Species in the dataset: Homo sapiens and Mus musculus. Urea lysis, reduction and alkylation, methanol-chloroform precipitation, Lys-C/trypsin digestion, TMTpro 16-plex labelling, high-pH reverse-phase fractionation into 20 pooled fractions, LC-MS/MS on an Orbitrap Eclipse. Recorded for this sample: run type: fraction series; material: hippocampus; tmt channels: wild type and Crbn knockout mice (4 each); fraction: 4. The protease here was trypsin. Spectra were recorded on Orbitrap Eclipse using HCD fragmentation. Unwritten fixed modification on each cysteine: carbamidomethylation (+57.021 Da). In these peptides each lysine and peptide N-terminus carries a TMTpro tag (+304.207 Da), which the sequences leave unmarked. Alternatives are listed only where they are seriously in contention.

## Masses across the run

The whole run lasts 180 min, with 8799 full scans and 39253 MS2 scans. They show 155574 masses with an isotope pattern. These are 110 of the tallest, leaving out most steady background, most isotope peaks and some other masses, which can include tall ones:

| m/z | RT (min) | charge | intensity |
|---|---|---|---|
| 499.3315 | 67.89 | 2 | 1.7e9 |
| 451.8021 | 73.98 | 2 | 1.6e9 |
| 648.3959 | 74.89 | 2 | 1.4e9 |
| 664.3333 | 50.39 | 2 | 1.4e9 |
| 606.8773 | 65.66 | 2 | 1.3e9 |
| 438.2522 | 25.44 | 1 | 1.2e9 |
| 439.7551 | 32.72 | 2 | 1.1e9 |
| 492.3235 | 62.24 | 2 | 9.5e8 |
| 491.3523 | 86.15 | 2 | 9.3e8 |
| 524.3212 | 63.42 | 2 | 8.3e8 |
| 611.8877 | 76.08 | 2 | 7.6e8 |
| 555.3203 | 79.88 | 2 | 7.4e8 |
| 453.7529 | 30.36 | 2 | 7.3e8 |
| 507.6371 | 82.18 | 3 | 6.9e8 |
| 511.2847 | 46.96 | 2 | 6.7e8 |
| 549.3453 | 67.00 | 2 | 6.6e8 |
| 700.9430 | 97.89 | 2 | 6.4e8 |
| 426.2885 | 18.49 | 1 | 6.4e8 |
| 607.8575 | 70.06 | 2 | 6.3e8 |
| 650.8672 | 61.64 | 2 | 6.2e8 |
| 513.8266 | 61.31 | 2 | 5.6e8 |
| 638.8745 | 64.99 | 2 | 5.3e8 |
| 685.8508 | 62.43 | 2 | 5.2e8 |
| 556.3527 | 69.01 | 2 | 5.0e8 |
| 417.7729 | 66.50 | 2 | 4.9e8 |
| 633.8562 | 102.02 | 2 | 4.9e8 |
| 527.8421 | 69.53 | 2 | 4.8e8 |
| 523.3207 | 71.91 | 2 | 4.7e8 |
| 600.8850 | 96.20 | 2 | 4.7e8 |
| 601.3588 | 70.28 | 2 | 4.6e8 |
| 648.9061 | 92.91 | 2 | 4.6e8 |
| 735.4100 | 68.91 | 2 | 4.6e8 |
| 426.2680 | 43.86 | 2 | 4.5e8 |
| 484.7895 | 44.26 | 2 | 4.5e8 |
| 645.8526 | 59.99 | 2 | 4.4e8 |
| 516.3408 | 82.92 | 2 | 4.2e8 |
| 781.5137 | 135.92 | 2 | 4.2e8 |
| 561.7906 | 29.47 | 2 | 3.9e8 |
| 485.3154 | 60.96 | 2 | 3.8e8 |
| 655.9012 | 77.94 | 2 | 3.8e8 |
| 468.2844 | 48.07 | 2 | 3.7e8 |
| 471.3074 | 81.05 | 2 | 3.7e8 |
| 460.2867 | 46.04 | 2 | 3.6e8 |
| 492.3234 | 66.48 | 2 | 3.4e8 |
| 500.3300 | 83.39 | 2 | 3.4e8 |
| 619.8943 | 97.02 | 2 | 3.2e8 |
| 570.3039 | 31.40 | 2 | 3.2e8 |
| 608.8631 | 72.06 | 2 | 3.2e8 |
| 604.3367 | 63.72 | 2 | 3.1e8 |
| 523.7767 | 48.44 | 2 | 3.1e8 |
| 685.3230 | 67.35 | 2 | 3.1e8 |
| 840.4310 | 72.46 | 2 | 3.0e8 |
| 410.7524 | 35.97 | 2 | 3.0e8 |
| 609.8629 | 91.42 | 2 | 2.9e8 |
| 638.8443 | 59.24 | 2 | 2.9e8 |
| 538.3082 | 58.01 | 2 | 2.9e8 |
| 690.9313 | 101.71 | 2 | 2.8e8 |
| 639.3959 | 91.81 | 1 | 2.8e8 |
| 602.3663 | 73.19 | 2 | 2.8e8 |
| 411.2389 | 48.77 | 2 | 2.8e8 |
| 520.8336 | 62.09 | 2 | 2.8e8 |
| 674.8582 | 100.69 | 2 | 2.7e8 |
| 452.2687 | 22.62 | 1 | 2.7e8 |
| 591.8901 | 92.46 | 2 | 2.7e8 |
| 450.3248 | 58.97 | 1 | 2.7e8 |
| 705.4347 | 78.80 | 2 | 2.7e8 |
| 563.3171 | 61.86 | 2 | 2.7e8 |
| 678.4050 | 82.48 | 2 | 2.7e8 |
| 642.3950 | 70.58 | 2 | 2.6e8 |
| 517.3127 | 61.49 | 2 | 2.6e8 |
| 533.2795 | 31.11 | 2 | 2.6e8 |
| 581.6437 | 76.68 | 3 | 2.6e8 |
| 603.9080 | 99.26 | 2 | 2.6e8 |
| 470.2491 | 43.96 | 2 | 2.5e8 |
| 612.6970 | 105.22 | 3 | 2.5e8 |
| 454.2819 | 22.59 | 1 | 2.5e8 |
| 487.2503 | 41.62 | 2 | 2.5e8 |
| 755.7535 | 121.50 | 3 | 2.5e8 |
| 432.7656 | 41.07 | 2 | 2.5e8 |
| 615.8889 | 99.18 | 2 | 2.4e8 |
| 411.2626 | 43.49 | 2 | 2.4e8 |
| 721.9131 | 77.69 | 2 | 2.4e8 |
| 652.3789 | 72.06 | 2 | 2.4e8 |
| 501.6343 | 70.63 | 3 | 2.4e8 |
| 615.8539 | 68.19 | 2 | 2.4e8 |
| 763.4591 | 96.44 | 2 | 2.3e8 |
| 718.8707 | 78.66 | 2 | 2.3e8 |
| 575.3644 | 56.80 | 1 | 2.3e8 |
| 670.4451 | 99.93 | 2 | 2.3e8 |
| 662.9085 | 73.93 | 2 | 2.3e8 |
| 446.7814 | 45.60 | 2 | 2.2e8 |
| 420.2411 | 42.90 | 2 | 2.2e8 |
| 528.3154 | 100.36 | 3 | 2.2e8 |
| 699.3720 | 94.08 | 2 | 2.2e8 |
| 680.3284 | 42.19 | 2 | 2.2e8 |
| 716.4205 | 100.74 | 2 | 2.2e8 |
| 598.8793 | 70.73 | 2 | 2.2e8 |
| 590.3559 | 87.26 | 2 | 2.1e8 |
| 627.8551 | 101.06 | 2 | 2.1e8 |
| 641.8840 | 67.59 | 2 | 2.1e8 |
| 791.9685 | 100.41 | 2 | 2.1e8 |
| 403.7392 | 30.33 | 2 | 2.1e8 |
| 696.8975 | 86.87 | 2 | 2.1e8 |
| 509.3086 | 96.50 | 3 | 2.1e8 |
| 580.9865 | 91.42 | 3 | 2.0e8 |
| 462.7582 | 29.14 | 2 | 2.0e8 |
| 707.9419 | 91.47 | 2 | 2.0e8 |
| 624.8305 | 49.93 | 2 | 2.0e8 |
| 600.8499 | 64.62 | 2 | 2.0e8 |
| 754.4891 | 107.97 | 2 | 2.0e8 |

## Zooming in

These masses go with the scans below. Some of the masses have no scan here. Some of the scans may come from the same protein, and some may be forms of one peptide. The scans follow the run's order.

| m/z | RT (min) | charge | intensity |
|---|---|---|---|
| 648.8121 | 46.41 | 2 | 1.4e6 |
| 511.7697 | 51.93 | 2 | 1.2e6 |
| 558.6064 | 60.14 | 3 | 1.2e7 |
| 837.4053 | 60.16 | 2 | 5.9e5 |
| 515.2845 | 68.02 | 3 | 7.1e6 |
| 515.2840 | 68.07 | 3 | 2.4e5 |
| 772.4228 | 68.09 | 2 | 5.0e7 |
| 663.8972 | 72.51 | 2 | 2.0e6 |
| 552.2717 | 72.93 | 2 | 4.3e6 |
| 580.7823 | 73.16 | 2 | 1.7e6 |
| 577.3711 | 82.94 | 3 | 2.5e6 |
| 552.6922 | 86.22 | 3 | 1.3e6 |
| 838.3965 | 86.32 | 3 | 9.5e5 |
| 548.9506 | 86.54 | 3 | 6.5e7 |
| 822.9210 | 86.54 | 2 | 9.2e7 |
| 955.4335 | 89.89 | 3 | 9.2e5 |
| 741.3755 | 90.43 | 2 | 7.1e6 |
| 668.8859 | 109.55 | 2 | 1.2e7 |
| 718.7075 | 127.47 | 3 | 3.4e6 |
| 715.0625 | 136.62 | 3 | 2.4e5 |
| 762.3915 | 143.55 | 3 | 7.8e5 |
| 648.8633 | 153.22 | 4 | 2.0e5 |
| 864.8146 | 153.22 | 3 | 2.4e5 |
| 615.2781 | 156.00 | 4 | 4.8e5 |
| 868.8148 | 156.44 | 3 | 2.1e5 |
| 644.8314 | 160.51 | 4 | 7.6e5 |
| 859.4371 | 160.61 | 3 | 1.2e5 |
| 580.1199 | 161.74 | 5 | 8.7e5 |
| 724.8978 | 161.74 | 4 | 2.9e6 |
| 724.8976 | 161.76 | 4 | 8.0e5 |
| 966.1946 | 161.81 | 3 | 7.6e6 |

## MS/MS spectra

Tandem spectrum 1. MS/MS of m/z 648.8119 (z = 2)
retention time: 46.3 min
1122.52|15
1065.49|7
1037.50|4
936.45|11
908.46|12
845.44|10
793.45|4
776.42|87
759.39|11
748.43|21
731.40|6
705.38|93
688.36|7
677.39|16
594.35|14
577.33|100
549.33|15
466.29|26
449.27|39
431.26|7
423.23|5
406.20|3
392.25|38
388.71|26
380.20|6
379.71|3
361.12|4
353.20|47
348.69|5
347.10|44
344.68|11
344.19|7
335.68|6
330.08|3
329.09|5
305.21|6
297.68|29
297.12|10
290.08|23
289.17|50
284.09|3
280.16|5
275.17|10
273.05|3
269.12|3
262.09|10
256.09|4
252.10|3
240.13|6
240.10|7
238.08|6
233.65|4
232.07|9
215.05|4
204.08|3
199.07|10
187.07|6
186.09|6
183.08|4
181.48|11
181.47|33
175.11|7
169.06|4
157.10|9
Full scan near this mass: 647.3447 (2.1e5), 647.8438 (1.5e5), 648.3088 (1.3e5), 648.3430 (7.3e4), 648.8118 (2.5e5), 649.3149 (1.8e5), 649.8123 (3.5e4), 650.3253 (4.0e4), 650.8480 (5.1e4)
Marked peaks:
ion	m/z
b_3	577.33
b_4	705.38
b_5	776.42
internal CEG	347.10
b_2	449.27
b_1	392.25
internal CE	290.08
a_5	748.43
a_4	677.39
a_3	549.33
b_8	1122.52
a_6	908.46
b_6	936.45
b_5-NH3	759.39
internal CE-CO	262.09
internal AC	232.07
y_2-H2O	157.10
b_2-H2O	431.26
y_2	175.11
b_7	1065.49
b_4-NH3	688.36
intact tag	305.21
internal GQ	186.09
internal EG	187.07
internal CEG-H2O	329.09
internal EG-H2O	169.06
a_7	1037.50
internal ACE	361.12
internal AC-CO	204.08
Putative peptide: SGQQACEGVG (confidence 0.99)
From: Prolow-density lipoprotein receptor-related protein 1 (Lrp1, Q91ZX7)

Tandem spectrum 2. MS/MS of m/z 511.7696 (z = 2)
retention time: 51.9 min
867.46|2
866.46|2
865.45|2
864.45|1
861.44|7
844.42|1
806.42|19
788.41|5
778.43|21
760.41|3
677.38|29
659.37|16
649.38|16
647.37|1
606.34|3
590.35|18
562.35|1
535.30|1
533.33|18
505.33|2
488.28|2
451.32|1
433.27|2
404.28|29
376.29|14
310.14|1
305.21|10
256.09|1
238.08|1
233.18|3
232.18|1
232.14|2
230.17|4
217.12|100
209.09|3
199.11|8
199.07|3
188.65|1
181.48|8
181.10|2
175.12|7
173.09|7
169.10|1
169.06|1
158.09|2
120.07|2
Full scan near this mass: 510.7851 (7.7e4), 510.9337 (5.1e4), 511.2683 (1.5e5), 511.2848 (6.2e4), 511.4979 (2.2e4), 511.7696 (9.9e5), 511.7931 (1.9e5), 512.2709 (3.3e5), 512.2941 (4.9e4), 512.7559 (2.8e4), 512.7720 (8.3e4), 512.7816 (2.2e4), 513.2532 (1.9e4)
Marked peaks:
ion	m/z
y_2	217.12
b_1	404.28
b_4	677.38
a_5	778.43
b_5	806.42
b_3	590.35
b_2	533.33
a_4	649.38
b_4-H2O	659.37
a_1	376.29
intact tag	305.21
y_2-H2O	199.11
b_5-H2O	788.41
y_1	120.07
a_2	505.33
a_3	562.35
Putative peptide: VEGSEPT (confidence 0.99)
From: Nucleolin (Ncl, P09405)

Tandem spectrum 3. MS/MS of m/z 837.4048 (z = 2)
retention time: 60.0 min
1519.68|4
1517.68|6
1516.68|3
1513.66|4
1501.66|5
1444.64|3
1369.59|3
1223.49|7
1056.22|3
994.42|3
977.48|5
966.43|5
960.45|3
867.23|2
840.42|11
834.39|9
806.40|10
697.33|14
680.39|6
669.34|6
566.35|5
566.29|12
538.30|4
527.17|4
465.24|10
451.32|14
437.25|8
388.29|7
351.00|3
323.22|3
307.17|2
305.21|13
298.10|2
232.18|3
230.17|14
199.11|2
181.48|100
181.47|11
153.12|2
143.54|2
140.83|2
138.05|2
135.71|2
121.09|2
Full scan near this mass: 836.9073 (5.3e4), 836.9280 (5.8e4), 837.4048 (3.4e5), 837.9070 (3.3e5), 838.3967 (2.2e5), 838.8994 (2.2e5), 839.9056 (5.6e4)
Marked peaks:
ion	m/z
b_3	697.33
y_1	451.32
intact tag	305.21
b_2	566.29
y_4	840.42
a_4	806.40
b_1	465.24
b_4	834.39
a_1	437.25
b_7	1223.49
a_3	669.34
y_3	680.39
y_5	977.48
y_2	566.35
a_5	966.43
a_2	538.30
internal HCND	527.17
y_5-NH3	960.45
b_5	994.42
Putative peptide: CTMHCNDK (confidence 0.99)
From: Protein FAM136A (Fam136a, Q9CR98)

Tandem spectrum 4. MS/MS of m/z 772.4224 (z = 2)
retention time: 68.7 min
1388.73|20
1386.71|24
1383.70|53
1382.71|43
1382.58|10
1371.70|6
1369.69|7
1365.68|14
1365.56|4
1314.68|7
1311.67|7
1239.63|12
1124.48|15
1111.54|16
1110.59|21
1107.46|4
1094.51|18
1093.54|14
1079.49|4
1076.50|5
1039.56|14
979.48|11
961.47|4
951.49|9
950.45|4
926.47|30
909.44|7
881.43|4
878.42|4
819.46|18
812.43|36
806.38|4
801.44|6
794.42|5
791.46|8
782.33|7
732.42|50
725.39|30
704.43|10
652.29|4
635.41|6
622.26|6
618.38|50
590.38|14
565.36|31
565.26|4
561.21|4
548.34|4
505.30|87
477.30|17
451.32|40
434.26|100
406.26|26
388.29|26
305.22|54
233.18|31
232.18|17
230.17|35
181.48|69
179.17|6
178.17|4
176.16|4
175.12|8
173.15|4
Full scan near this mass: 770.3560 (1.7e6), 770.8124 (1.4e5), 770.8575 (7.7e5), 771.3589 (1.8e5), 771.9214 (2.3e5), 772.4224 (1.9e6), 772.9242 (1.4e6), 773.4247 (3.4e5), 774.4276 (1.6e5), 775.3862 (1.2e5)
Marked peaks:
ion	m/z
b_1	434.26
b_2	505.30
intact tag	305.22
b_4	732.42
b_3	618.38
y_1	451.32
y_4	812.43
y_2	565.36
y_5	926.47
y_3	725.39
a_1	406.26
y_7	1110.59
b_5	819.46
a_2	477.30
y_6	1039.56
b_7	1093.54
a_3	590.38
b_6	979.48
a_4	704.43
a_6	951.49
a_5	791.46
y_5-NH3	909.44
b_5-H2O	801.44
b_7-NH3	1076.50
y_4-H2O	794.42
y_2-NH3	548.34
b_6-H2O	961.47
Putative peptide: EALNSCNK (confidence 0.99)
From: Nucleolin (Ncl, P09405)

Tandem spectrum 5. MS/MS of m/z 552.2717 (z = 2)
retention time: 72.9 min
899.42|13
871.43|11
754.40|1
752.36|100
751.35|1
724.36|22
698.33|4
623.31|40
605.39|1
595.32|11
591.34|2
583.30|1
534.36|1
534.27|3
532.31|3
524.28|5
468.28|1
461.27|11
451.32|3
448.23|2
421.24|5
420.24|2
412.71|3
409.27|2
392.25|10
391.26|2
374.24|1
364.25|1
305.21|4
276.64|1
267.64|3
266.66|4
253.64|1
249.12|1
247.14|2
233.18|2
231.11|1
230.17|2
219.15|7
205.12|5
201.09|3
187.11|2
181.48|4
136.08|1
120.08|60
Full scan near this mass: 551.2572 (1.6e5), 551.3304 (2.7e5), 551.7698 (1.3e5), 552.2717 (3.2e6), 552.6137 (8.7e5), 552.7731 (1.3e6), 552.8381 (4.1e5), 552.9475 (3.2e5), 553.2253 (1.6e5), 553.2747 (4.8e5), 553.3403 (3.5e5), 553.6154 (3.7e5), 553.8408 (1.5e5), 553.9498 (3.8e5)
Marked peaks:
ion	m/z
b_4	752.36
imm(F)	120.08
b_3	623.31
a_4	724.36
b_5	899.42
a_5	871.43
a_3	595.32
b_1	392.25
internal FV-CO	219.15
a_2	524.28
y_2	205.12
intact tag	305.21
internal AE	201.09
b_2-H2O	534.27
y_2-H2O	187.11
internal FV	247.14
a_1	364.25
Putative peptide: SCAEFVS (confidence 0.80) / none of these (confidence 0.20)
From: ATP synthase peripheral stalk subunit d, mitochondrial (Atp5pd, Q9DCX2), if the peptide is right

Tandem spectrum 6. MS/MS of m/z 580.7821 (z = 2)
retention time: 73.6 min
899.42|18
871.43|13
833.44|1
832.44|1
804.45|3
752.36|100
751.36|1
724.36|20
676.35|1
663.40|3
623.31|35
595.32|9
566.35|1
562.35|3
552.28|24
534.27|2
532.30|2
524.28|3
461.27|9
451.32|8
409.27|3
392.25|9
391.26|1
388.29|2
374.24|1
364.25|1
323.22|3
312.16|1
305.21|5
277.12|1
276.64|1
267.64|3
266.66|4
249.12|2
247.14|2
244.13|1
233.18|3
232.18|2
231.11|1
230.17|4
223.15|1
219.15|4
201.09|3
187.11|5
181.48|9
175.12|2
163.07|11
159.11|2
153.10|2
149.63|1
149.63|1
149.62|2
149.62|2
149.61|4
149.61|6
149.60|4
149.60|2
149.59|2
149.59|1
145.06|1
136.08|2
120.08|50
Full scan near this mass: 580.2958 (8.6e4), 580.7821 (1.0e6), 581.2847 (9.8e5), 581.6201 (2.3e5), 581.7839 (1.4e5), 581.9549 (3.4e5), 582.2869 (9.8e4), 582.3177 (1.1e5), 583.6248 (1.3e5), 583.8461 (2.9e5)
Marked peaks:
ion	m/z
b_4	752.36
imm(F)	120.08
b_3	623.31
b_2	552.28
a_4	724.36
b_5	899.42
a_5	871.43
y_2	163.07
a_3	595.32
b_1	392.25
intact tag	305.21
internal VS	187.11
internal FV-CO	219.15
a_2	524.28
internal AE	201.09
b_2-H2O	534.27
internal VS-CO	159.11
internal FV	247.14
internal EF-CO	249.12
y_2-H2O	145.06
a_1	364.25
internal EF	277.12
y_3-H2O	244.13
Putative peptide: SCAEFVSG (confidence 0.99)
From: ATP synthase peripheral stalk subunit d, mitochondrial (Atp5pd, Q9DCX2)

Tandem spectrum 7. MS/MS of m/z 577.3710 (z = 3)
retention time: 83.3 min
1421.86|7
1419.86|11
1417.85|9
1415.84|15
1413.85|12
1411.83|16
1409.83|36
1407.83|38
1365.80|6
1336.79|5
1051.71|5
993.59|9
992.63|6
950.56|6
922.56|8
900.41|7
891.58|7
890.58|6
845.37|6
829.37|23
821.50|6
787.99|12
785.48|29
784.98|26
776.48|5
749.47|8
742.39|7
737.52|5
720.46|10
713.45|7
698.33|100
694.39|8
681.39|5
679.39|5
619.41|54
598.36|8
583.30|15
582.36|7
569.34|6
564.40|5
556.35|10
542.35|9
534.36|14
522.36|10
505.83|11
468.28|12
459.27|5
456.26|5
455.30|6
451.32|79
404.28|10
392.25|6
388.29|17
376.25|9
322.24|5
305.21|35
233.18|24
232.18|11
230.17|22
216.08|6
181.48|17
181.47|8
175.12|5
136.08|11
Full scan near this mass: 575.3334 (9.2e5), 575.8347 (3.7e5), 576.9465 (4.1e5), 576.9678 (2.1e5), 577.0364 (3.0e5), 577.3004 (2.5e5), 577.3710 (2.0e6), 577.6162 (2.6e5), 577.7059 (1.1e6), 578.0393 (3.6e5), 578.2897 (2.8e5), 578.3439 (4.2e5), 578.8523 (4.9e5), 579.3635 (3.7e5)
Marked peaks:
ion	m/z
y_1	451.32
y_3	619.41
intact tag	305.21
b_4 2+	505.83
y_4	720.46
y_2	522.36
b_5 2+	556.35
y_7	993.59
y_6	922.56
y_5	821.50
b_3 2+	455.30
b_1	737.52
Putative peptide: KATTTPAK (confidence 0.99)
From: Nucleolin (Ncl, P09405)

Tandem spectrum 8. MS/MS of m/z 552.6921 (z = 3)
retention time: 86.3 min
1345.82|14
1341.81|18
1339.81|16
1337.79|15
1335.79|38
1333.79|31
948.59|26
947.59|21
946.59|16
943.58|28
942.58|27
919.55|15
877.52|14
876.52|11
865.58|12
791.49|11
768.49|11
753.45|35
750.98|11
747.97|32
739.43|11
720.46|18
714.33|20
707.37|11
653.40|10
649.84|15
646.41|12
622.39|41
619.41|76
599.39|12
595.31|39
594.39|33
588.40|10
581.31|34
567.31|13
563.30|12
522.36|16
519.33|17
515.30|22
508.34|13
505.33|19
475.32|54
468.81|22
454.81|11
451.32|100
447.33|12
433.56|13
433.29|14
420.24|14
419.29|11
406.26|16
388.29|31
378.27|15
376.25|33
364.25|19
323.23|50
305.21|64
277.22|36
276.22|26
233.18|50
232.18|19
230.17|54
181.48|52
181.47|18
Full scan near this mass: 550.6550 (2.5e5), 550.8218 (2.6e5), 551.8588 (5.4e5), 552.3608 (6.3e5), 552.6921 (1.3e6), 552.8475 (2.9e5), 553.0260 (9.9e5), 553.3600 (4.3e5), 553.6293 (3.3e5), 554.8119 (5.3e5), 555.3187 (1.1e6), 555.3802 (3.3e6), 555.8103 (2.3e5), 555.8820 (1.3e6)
Marked peaks:
ion	m/z
y_1	451.32
y_3	619.41
intact tag	305.21
b_4 2+	468.81
y_2-NH3	505.33
y_4	720.46
b_5 2+	519.33
y_2	522.36
y_7	919.55
b_3 2+	433.29
b_3	865.58
y_5	791.49
Putative peptide: KGAATPAK (confidence 0.99)
From: Nucleolin (Ncl, P09405)

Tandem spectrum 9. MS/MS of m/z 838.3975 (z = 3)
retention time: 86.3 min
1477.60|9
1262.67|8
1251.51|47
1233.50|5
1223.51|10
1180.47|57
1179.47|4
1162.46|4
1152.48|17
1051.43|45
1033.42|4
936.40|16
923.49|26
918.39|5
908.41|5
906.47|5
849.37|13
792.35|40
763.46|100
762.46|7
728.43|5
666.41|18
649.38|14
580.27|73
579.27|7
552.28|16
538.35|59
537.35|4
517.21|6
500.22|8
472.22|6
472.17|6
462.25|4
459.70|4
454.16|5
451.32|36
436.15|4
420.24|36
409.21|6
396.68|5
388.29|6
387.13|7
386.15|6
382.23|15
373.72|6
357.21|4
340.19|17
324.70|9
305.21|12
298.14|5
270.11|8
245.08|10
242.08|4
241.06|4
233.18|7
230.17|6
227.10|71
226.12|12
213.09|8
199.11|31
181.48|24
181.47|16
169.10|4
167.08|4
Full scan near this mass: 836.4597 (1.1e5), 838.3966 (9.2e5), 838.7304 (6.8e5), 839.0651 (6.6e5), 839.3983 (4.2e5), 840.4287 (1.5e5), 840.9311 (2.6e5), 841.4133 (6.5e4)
Marked peaks:
ion	m/z
y_4	763.46
b_2	580.27
internal PE	227.10
y_2	538.35
b_8	1180.47
b_9	1251.51
b_7	1051.43
b_4	792.35
b_1	420.24
y_1	451.32
internal PE-CO	199.11
y_5	923.49
y_3	666.41
internal PEI	340.19
a_8	1152.48
a_2	552.28
b_6	936.40
y_4 2+	382.23
y_3-NH3	649.38
b_5	849.37
internal PQ	226.12
intact tag	305.21
a_9	1223.51
internal DE	245.08
y_3-H2O 2+	324.70
b_11	1477.60
internal PEIC	500.22
y_8	1262.67
internal PD	213.09
internal PDG	270.11
internal PDGSD	472.17
internal CPQ	386.15
y_4-NH3 2+	373.72
internal EAP	298.14
a_6	908.41
b_6-H2O	918.39
b_9-H2O	1233.50
y_5-NH3	906.47
b_7-H2O	1033.42
internal AP	169.10
b_8-H2O	1162.46
y_5 2+	462.25
Putative peptide: DCPDGSDEAPEICPQSK (confidence 0.99)
From: Prolow-density lipoprotein receptor-related protein 1 (Lrp1, Q91ZX7)

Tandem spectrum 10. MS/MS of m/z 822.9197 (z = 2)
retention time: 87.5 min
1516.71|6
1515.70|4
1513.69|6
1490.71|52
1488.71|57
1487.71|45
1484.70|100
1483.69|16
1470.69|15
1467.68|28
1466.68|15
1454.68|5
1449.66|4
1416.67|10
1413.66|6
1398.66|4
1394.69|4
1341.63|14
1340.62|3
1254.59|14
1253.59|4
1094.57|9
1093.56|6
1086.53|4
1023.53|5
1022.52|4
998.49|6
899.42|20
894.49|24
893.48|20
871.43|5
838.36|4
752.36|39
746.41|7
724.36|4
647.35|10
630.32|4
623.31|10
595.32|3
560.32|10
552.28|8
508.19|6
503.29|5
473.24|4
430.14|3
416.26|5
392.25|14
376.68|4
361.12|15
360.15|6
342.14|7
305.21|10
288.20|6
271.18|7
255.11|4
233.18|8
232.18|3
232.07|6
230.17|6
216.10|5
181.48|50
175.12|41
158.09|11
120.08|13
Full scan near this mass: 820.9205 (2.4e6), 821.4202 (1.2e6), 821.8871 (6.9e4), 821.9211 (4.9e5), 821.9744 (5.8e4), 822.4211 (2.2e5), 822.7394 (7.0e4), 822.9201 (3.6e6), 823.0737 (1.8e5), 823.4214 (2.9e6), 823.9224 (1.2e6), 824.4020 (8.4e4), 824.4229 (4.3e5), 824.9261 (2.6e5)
Against scan 6, the neutral mass is about 484.28 Da heavier. The peaks in common include scan 6's b_1, b_2, b_3, b_4 and b_5. Shifted by that mass: scan 6's y_2 to 647.35 (y_6 here).
Marked peaks:
ion	m/z
y_1	175.12
b_4	752.36
y_8	893.48
b_5	899.42
internal CAE	361.12
b_1	392.25
imm(F)	120.08
y_1-NH3	158.09
intact tag	305.21
y_6	647.35
b_3	623.31
y_5	560.32
b_2	552.28
y_2-NH3	271.18
y_7	746.41
b_6	998.49
internal SGSQ	360.15
internal CAEF	508.19
y_2	288.20
y_10	1093.56
y_3	416.26
a_5	871.43
y_4	503.29
y_9 isotope	1023.53
y_11	1253.59
y_9	1022.52
a_4	724.36
y_6-NH3	630.32
a_3	595.32
Putative peptide: SCAEFVSGSQLR (confidence 0.99)
From: ATP synthase peripheral stalk subunit d, mitochondrial (Atp5pd, Q9DCX2)

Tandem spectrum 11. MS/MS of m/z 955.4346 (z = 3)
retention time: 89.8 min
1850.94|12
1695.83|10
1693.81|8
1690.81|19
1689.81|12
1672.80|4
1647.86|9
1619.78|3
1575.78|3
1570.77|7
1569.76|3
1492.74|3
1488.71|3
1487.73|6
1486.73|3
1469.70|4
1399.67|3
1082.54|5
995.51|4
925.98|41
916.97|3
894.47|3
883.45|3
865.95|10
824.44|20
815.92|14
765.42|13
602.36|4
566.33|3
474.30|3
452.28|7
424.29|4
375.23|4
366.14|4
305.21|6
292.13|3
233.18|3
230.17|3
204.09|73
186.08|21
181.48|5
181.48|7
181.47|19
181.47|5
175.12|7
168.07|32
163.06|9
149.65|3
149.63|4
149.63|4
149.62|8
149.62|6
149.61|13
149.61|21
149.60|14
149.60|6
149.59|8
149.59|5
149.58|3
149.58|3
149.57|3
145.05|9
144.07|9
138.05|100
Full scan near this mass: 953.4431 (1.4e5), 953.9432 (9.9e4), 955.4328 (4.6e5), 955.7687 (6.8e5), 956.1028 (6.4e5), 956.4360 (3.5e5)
Marked peaks:
ion	m/z
oxonium HexNAc fragment	138.05
oxonium HexNAc	204.09
Y1 2+	925.98
oxonium HexNAc-2H2O	168.07
oxonium HexNAc-H2O	186.08
Y0 2+	824.44
y_6	765.42
Y1	1850.94
Y0	1647.86
oxonium HexNAc fragment	144.07
y_1	175.12
b_1	452.28
intact tag	305.21
y_9	1082.54
y_8	995.51
y_3	375.23
oxonium HexHexNAc	366.14
a_1	424.29
y_5	602.36
b_2	566.33
y_7	894.47
internal YQ	292.13
b_5	883.45
y_4	474.30
Putative peptide: FN[Glycan:HexNAc2Hex5]STEYQVVTR (confidence 0.90)
From: Prolow-density lipoprotein receptor-related protein 1 (Lrp1, Q91ZX7)

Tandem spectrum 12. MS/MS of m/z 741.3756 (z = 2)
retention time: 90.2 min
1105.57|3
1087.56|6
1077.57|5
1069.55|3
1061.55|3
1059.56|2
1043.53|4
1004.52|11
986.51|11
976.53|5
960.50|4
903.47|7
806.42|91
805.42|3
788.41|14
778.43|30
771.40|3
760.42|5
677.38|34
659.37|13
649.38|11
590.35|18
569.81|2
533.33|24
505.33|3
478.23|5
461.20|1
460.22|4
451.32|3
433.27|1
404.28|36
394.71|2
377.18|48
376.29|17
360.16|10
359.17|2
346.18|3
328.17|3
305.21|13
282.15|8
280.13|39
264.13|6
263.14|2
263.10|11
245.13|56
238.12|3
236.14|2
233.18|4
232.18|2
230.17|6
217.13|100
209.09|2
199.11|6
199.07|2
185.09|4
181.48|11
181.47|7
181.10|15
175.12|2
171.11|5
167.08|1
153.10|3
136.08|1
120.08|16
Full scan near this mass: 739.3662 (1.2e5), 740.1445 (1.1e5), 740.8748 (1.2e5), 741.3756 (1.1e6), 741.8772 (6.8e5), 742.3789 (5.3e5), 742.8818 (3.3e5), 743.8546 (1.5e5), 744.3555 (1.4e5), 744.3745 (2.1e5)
Compared with scan 2, this peptide measures about 459.21 Da heavier. The peaks in common include that scan's b_1, b_2, b_3, b_4 and b_5.
Marked peaks:
ion	m/z
internal PF-CO	217.13
b_5	806.42
internal PF	245.13
y_3	377.18
y_2	280.13
b_1	404.28
b_4	677.38
a_5	778.43
b_2	533.33
b_3	590.35
a_1	376.29
imm(F)	120.08
internal PT-H2O	181.10
b_5-H2O	788.41
b_4-H2O	659.37
intact tag	305.21
a_4	649.38
b_7-H2O	986.51
b_7	1004.52
y_2-NH3	263.10
y_3-NH3	360.16
b_6	903.47
internal PT	199.11
b_8-H2O	1087.56
a_7	976.53
internal PT-CO	171.11
y_4	478.23
a_8	1077.57
y_4-H2O	460.22
a_2	505.33
b_8	1105.57
internal TPF-H2O	328.17
internal TPF	346.18
y_3-H2O	359.17
y_4-NH3	461.20
Putative peptide: VEGSEPTTPFN (confidence 0.99)
From: Nucleolin (Ncl, P09405)

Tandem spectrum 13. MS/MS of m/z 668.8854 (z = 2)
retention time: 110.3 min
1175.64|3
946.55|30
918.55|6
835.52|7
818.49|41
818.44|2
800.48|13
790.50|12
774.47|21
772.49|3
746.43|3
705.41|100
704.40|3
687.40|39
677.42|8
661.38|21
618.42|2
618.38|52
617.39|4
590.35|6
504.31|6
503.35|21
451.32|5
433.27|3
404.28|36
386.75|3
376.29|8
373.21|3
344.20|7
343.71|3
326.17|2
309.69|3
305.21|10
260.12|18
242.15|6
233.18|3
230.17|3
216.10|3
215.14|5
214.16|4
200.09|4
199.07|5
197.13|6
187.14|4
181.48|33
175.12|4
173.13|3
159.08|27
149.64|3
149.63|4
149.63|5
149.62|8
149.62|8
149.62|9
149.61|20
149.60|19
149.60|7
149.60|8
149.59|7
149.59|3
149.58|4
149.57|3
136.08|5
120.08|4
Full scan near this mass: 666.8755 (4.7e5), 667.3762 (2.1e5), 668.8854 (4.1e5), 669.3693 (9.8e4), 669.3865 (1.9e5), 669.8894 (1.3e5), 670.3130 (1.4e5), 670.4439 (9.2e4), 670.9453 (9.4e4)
Marked peaks: no assignments
Putative peptide: no reliable match

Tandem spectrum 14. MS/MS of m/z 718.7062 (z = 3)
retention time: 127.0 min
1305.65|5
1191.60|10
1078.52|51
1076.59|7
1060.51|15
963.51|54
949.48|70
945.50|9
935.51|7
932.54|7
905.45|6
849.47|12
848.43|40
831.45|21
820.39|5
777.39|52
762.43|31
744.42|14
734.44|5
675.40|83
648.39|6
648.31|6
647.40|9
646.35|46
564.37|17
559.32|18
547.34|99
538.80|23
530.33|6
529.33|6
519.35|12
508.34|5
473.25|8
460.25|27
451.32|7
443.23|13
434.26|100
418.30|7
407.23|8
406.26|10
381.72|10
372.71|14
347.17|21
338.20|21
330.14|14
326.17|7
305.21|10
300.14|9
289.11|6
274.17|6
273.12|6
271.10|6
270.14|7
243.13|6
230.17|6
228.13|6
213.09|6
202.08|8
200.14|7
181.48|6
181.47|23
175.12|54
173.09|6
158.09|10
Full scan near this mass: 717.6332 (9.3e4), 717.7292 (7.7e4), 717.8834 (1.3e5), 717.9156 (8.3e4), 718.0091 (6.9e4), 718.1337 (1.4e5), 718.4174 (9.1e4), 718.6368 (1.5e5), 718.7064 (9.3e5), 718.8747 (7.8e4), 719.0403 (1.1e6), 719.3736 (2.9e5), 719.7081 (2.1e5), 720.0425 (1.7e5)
Marked peaks:
ion	m/z
b_1	434.26
b_2	547.34
b_3	675.40
y_9	949.48
b_6	963.51
y_1	175.12
y_7	777.39
y_10	1078.52
y_6	646.35
y_8	848.43
b_4	762.43
y_4	460.25
b_5-H2O	831.45
y_3	347.17
y_5	559.32
y_10-H2O	1060.51
y_3-NH3	330.14
b_4-H2O	744.42
y_4-NH3	443.23
a_2	519.35
b_5	849.47
y_11	1191.60
y_1-NH3	158.09
intact tag	305.21
a_1	406.26
a_3	647.40
b_6-H2O	945.50
internal SN	202.08
a_6	935.51
internal NL-CO	200.14
b_7	1076.59
internal SSN-H2O	271.10
y_2-NH3	273.12
internal SSN	289.11
internal TA	173.09
internal LE	243.13
internal NL	228.13
b_2-H2O	529.33
y_12	1305.65
a_4	734.44
Putative peptide: EIQSSNLETAMSVIGDR (confidence 0.99)
From: Huntingtin-interacting protein K (Hypk, Q9CR41)

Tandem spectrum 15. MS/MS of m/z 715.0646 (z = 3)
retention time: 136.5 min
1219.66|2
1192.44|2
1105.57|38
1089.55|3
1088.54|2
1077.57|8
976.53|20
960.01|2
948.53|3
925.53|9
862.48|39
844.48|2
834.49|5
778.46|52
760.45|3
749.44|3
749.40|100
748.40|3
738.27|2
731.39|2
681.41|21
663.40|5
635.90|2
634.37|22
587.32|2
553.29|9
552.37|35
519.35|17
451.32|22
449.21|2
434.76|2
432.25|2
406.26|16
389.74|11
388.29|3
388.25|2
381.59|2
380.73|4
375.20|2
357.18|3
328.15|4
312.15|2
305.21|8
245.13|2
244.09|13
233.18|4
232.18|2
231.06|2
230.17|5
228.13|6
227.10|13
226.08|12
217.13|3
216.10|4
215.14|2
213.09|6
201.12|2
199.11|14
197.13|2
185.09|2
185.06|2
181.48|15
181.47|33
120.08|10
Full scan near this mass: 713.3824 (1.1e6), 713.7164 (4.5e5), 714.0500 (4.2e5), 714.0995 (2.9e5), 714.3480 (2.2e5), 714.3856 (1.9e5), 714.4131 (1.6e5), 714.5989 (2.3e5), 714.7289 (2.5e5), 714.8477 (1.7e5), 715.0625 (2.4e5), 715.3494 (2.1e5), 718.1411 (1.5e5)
Marked peaks:
ion	m/z
b_4	749.40
y_4	778.46
b_5	862.48
b_7	1105.57
y_2	552.37
b_3	634.37
y_1	451.32
y_3	681.41
b_6	976.53
b_2	519.35
b_1	406.26
internal PE-CO	199.11
internal PE	227.10
internal NE	244.09
internal NE-H2O	226.08
y_4 2+	389.74
imm(F)	120.08
y_5	925.53
a_7	1077.57
intact tag	305.21
internal LN	228.13
y_3-H2O	663.40
a_5	834.49
internal NE-CO	216.10
y_4-H2O 2+	380.73
internal PET	328.15
internal FP-CO	217.13
a_6	948.53
internal LNE	357.18
y_4-H2O	760.45
b_4-H2O	731.39
internal DD	231.06
internal FP	245.13
b_5-H2O	844.48
b_7-NH3	1088.54
Putative peptide: TIDDLNEIFPETK (confidence 0.99)
From: ATP synthase peripheral stalk subunit d, mitochondrial (Atp5pd, Q9DCX2)

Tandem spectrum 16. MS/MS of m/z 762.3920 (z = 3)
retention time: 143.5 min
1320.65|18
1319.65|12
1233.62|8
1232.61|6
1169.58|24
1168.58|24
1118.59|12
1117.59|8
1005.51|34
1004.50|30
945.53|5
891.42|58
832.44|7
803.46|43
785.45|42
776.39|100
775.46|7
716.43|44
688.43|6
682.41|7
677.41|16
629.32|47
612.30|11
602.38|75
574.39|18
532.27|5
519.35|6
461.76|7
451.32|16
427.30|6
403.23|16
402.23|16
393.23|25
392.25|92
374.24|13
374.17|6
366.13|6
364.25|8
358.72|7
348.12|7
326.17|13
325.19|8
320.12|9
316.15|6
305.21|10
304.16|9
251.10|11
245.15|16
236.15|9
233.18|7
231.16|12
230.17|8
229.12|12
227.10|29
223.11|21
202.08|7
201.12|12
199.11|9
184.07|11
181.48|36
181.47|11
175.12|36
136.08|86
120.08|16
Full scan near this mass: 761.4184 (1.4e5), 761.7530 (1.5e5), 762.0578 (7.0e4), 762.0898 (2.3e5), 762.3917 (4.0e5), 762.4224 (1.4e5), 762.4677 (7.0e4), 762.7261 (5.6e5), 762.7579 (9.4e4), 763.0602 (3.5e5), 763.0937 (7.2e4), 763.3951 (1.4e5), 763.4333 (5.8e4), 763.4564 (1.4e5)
Marked peaks:
ion	m/z
y_6	776.39
b_1	392.25
imm(Y)	136.08
b_3	602.38
y_7	891.42
y_5	629.32
b_4	716.43
b_5	803.46
b_5-H2O	785.45
y_1	175.12
y_8 isotope	1005.51
y_8	1004.50
internal PE	227.10
b_8 isotope	1169.58
b_8	1168.58
internal SY-CO	223.11
a_3	574.39
y_11 isotope	1320.65
y_3	403.23
imm(F)	120.08
internal PEV	326.17
y_11	1319.65
internal DL	229.12
internal DL-CO	201.12
y_5-NH3	612.30
internal NS-H2O	184.07
internal SY	251.10
intact tag	305.21
y_2	304.16
internal PE-CO	199.11
y_10 isotope	1233.62
y_9	1117.59
a_1	364.25
internal PLN	325.19
internal YSD-H2O	348.12
a_5	775.46
internal NS	202.08
a_4	688.43
internal FPE	374.17
internal YSD	366.13
internal SDL	316.15
y_10	1232.61
y_4	532.27
Putative peptide: SPLNSYSDLIDFPEVER (confidence 0.99)
From: Interferon-induced protein with tetratricopeptide repeats 3 (Ifit3, Q64345)

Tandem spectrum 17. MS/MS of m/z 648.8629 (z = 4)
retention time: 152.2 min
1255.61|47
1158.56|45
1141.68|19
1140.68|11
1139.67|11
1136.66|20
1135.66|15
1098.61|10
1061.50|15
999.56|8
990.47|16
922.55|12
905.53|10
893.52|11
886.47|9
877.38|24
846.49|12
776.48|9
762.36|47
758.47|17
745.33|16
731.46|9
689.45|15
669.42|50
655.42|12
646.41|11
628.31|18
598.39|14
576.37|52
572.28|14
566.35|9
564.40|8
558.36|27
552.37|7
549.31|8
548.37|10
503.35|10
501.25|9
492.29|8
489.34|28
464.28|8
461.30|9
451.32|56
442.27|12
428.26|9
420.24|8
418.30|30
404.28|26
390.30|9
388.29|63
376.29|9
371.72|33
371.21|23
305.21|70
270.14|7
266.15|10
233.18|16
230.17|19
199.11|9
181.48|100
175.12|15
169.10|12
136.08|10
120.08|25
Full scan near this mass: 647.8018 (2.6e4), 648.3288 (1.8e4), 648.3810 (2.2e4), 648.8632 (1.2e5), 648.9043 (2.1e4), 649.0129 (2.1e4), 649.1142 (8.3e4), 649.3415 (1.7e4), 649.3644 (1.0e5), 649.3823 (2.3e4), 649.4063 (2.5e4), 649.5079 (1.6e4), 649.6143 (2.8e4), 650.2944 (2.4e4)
Marked peaks:
ion	m/z
intact tag	305.21
b_3	576.37
b_7 2+	669.42
y_10	1255.61
y_5	762.36
y_9	1158.56
b_1	418.30
b_2	489.34
b_3-H2O	558.36
y_6	877.38
y_10 2+	628.31
b_5-H2O	758.47
y_7	990.47
y_5-NH3	745.33
y_1	175.12
y_8	1061.50
b_4	689.45
y_4	572.28
internal PA	169.10
a_3	548.37
internal PPA	266.15
imm(Y)	136.08
b_6	905.53
y_3	501.25
b_5	776.48
a_1	390.30
Putative peptide: LASLSEKPPAIDW[Trp->Kynurenin]AYYR (confidence 0.90)
From: ATP synthase peripheral stalk subunit d, mitochondrial (Atp5pd, Q9DCX2)

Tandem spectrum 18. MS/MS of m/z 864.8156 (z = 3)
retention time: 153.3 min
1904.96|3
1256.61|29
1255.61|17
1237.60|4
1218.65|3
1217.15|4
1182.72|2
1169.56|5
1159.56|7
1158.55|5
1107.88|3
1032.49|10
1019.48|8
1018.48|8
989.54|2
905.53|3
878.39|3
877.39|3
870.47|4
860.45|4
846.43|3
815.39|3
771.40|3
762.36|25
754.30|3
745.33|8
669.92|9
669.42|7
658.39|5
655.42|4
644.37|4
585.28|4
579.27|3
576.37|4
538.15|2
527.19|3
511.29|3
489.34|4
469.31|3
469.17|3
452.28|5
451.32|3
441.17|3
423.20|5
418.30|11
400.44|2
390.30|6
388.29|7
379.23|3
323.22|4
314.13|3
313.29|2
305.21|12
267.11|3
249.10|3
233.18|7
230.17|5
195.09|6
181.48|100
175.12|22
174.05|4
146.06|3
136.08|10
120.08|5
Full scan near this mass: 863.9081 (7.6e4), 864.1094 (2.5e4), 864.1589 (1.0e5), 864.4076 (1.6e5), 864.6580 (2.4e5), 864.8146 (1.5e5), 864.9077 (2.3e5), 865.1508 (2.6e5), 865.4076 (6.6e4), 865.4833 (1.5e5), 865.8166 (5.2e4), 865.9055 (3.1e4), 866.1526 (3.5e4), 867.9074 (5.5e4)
The same neutral mass as scan 17, at another charge. Shared peaks include that scan's b_3, b_6, b_7 2+, y_1, y_5, y_6, y_9 and y_10.
Marked peaks:
ion	m/z
y_5	762.36
y_1	175.12
y_10	1255.61
intact tag	305.21
b_1	418.30
imm(Y)	136.08
b_7 2+ isotope	669.92
y_5-NH3	745.33
y_9 isotope	1159.56
b_7 2+	669.42
a_1	390.30
y_9	1158.55
b_3	576.37
y_10-H2O	1237.60
b_2	489.34
b_6	905.53
internal PPAI	379.23
y_6 isotope	878.39
y_6	877.39
Putative peptide: LASLSEKPPAIDW[Trp->Kynurenin]AYYR (confidence 0.85) / none of these (confidence 0.15)
From: ATP synthase peripheral stalk subunit d, mitochondrial (Atp5pd, Q9DCX2)

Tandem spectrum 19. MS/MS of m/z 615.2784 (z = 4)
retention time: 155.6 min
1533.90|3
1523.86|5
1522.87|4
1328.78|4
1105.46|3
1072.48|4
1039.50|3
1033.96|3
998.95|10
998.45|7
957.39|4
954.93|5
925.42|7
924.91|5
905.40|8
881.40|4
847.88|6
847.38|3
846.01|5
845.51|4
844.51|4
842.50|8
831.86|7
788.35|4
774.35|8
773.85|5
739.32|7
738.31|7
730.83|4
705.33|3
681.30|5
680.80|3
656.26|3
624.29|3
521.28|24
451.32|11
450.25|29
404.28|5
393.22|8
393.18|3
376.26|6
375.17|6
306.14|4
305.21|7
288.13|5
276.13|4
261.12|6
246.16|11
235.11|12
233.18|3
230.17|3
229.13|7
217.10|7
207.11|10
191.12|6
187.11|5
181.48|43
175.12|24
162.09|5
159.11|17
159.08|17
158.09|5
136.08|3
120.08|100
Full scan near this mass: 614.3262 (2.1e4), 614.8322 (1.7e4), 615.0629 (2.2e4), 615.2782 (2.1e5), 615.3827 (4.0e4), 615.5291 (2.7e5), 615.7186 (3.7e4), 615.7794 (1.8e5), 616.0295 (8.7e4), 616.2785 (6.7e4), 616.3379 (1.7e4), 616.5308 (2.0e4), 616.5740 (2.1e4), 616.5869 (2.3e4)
Marked peaks: no assignments
Putative peptide: no reliable match

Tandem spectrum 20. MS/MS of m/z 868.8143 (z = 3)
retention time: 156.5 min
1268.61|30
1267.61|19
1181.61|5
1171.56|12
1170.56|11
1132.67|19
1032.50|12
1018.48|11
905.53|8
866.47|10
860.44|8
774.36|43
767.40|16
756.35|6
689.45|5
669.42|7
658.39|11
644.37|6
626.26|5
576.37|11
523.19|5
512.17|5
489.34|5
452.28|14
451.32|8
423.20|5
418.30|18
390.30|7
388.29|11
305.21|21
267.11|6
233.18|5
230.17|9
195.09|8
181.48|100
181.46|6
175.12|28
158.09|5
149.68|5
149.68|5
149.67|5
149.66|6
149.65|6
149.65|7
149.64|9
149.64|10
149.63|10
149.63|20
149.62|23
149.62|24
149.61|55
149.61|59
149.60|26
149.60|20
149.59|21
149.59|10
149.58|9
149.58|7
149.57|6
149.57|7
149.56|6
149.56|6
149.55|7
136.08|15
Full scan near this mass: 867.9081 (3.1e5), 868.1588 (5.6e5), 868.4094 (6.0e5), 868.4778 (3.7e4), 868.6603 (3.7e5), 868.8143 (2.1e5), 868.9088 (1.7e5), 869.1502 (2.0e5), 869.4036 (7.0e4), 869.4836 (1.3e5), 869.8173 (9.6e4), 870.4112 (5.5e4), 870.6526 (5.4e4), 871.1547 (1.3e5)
Against scan 18, the neutral mass is about 12.00 Da heavier. Shared peaks include scan 18's b_1, b_2, b_3, b_6, b_7 2+ and y_1. Shifted by that mass: that scan's y_5 to 774.36, y_9 to 1170.56, y_10 to 1267.61.
Marked peaks:
ion	m/z
y_5	774.36
y_1	175.12
intact tag	305.21
y_10	1267.61
b_1	418.30
imm(Y)	136.08
y_9 isotope	1171.56
y_9	1170.56
b_3	576.37
b_6	905.53
b_7 2+	669.42
a_1	390.30
b_4	689.45
y_1-NH3	158.09
b_2	489.34
Putative peptide: LASLSEKPPAIDW[Oxidation]AYYR (confidence 0.70) / none of these (confidence 0.30)
From: ATP synthase peripheral stalk subunit d, mitochondrial (Atp5pd, Q9DCX2), if the peptide is right

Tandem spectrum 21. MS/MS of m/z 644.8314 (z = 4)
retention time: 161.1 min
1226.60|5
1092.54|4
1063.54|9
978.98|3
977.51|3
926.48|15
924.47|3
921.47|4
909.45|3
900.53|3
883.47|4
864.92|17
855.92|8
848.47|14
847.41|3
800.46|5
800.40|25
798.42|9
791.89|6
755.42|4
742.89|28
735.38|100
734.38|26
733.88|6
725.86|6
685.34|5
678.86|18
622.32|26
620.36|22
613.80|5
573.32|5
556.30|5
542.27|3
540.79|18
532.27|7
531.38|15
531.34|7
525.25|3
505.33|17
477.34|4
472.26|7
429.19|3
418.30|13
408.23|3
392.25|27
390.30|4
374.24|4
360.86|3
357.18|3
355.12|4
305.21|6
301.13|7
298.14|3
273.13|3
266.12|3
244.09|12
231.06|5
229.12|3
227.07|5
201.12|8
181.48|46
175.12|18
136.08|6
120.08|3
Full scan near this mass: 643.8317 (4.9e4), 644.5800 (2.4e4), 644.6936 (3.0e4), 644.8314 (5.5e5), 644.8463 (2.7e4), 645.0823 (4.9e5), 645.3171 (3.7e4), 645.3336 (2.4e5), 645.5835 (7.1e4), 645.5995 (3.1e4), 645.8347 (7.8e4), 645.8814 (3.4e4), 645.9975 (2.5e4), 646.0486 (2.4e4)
Marked peaks:
ion	m/z
b_4	735.38
y_11 2+	742.89
b_1	392.25
y_11-NH3 2+	734.38
y_9 2+	622.32
y_12 2+	800.40
b_3	620.36
y_10 2+	678.86
y_8 2+	540.79
y_1	175.12
y_13 2+	864.92
b_2	505.33
y_7-NH3	926.48
b_5	848.47
internal DQ	244.09
y_6-NH3	798.42
y_8-NH3	1063.54
y_13-H2O 2+	855.92
internal ID-CO	201.12
y_8-NH3 2+	532.27
y_7 2+	472.26
internal YH	301.13
intact tag	305.21
imm(Y)	136.08
y_12-NH3 2+	791.89
y_11-H2O 2+	733.88
y_5-NH3	685.34
y_9-NH3 2+	613.80
y_9-NH3	1226.60
y_4	573.32
y_4-NH3	556.30
internal DD	231.06
b_7	1092.54
y_14 2+	921.47
a_2	477.34
y_8 3+	360.86
internal DQL	357.18
internal YHQ	429.19
internal HQ	266.12
b_6	977.51
internal QLYH	542.27
y_15 2+	978.98
internal ID	229.12
internal YH-CO	273.13
y_6 2+	408.23
Putative peptide: SIDDLEDQLYHQLEQNRR (confidence 0.99)
From: Tropomyosin 1, alpha (Tpm1, E9Q452)

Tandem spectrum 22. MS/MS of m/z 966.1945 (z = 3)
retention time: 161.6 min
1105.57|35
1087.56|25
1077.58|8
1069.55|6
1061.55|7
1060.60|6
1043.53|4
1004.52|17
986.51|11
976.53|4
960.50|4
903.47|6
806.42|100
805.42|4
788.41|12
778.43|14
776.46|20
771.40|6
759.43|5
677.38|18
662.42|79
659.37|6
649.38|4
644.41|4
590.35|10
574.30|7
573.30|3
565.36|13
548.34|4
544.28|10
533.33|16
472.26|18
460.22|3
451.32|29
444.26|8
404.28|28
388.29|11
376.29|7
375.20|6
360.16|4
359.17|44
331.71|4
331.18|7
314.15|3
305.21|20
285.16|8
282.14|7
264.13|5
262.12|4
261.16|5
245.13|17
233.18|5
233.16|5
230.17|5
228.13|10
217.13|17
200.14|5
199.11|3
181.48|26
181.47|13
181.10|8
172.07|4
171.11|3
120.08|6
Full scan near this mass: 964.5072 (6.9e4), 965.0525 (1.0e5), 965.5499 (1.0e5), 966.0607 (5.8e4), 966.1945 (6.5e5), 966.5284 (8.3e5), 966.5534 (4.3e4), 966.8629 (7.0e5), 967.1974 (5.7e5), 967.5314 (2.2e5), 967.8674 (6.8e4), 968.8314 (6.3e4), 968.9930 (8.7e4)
Against scan 12, the neutral mass is about 1414.83 Da heavier. Recurring here: that scan's b_1, b_2, b_3, b_4, b_5, b_6, b_7 and b_8.
Marked peaks:
ion	m/z
b_5	806.42
y_3	662.42
internal PFN	359.17
b_8	1105.57
y_1	451.32
b_1	404.28
b_8-H2O	1087.56
intact tag	305.21
y_4	776.46
b_4	677.38
internal PFNL	472.26
internal PF-CO	217.13
b_7	1004.52
internal PF	245.13
b_2	533.33
a_5	778.43
y_2	565.36
b_5-H2O	788.41
b_7-H2O	986.51
internal NL	228.13
b_3	590.35
a_8	1077.58
internal PT-H2O	181.10
internal IGN	285.16
a_1	376.29
imm(F)	120.08
b_6	903.47
y_7	1060.60
b_4-H2O	659.37
internal FNL	375.20
y_4-NH3	759.43
internal LF	261.16
internal NL-CO	200.14
internal LF-CO	233.16
a_7	976.53
a_4	649.38
internal GN	172.07
internal FN	262.12
y_3 2+	331.71
y_2-NH3	548.34
y_3-H2O	644.41
internal PT	199.11
internal IG	171.11
internal TPFN	460.22
Putative peptide: VEGSEPTTPFNLFIGNLNPNK (confidence 0.99)
From: Nucleolin (Ncl, P09405)

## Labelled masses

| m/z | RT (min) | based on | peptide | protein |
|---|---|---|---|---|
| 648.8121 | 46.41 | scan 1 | SGQQACEGVG | Lrp1 |
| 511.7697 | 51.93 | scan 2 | VEGSEPT | Ncl |
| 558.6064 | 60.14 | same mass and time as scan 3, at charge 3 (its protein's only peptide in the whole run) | CTMHCNDK | Fam136a (rests on one peptide) |
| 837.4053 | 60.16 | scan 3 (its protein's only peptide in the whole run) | CTMHCNDK | Fam136a (rests on one peptide) |
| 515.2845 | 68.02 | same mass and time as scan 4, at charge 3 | EALNSCNK | Ncl |
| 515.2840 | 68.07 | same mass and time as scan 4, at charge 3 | EALNSCNK | Ncl |
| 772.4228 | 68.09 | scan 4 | EALNSCNK | Ncl |
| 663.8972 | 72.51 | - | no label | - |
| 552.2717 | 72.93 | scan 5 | SCAEFVS (uncertain) | Atp5pd, if the peptide is right |
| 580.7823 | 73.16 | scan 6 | SCAEFVSG | Atp5pd |
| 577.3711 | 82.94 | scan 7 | KATTTPAK | Ncl |
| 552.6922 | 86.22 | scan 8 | KGAATPAK | Ncl |
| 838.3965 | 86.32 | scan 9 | DCPDGSDEAPEICPQSK | Lrp1 |
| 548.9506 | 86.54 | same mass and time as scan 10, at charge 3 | SCAEFVSGSQLR | Atp5pd |
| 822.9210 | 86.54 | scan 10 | SCAEFVSGSQLR | Atp5pd |
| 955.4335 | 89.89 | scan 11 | FN[Glycan:HexNAc2Hex5]STEYQVVTR | Lrp1 |
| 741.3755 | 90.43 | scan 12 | VEGSEPTTPFN | Ncl |
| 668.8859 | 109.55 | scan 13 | no label | - |
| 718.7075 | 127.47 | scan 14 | EIQSSNLETAMSVIGDR | Hypk |
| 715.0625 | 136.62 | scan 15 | TIDDLNEIFPETK | Atp5pd |
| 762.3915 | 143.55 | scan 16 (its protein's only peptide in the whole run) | SPLNSYSDLIDFPEVER | Ifit3 (rests on one peptide) |
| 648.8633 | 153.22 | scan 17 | LASLSEKPPAIDW[Trp->Kynurenin]AYYR | Atp5pd |
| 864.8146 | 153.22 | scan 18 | LASLSEKPPAIDW[Trp->Kynurenin]AYYR | Atp5pd |
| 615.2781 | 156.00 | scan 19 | no label | - |
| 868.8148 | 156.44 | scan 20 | LASLSEKPPAIDW[Oxidation]AYYR (uncertain) | Atp5pd, if the peptide is right |
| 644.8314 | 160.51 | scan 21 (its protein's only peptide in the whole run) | SIDDLEDQLYHQLEQNRR | Tpm1 (rests on one peptide) |
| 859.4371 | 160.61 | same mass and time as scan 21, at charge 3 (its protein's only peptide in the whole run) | SIDDLEDQLYHQLEQNRR | Tpm1 (rests on one peptide) |
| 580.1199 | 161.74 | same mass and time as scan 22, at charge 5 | VEGSEPTTPFNLFIGNLNPNK | Ncl |
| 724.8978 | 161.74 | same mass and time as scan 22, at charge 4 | VEGSEPTTPFNLFIGNLNPNK | Ncl |
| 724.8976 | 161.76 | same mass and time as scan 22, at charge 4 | VEGSEPTTPFNLFIGNLNPNK | Ncl |
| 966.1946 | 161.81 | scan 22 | VEGSEPTTPFNLFIGNLNPNK | Ncl |

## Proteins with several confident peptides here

- Scans 1, 9 and 11: 3 peptides of Prolow-density lipoprotein receptor-related protein 1 (Lrp1, Q91ZX7). These scans cover residues 53-69, 446-456 and 1882-1891 of its 4545 residues.
- Scans 2, 4, 7, 8, 12 and 22: 6 peptides of Nucleolin (Ncl, P09405). These scans cover residues 55-62, 125-132, 300-320 and 539-546 of its 707 residues.
- Scans 6, 10, 15, 17 and 18: 4 peptides of ATP synthase peripheral stalk subunit d, mitochondrial (Atp5pd, Q9DCX2). These scans cover residues 42-58, 100-111 and 132-144 of its 161 residues. Scans 5 and 20 may belong here too.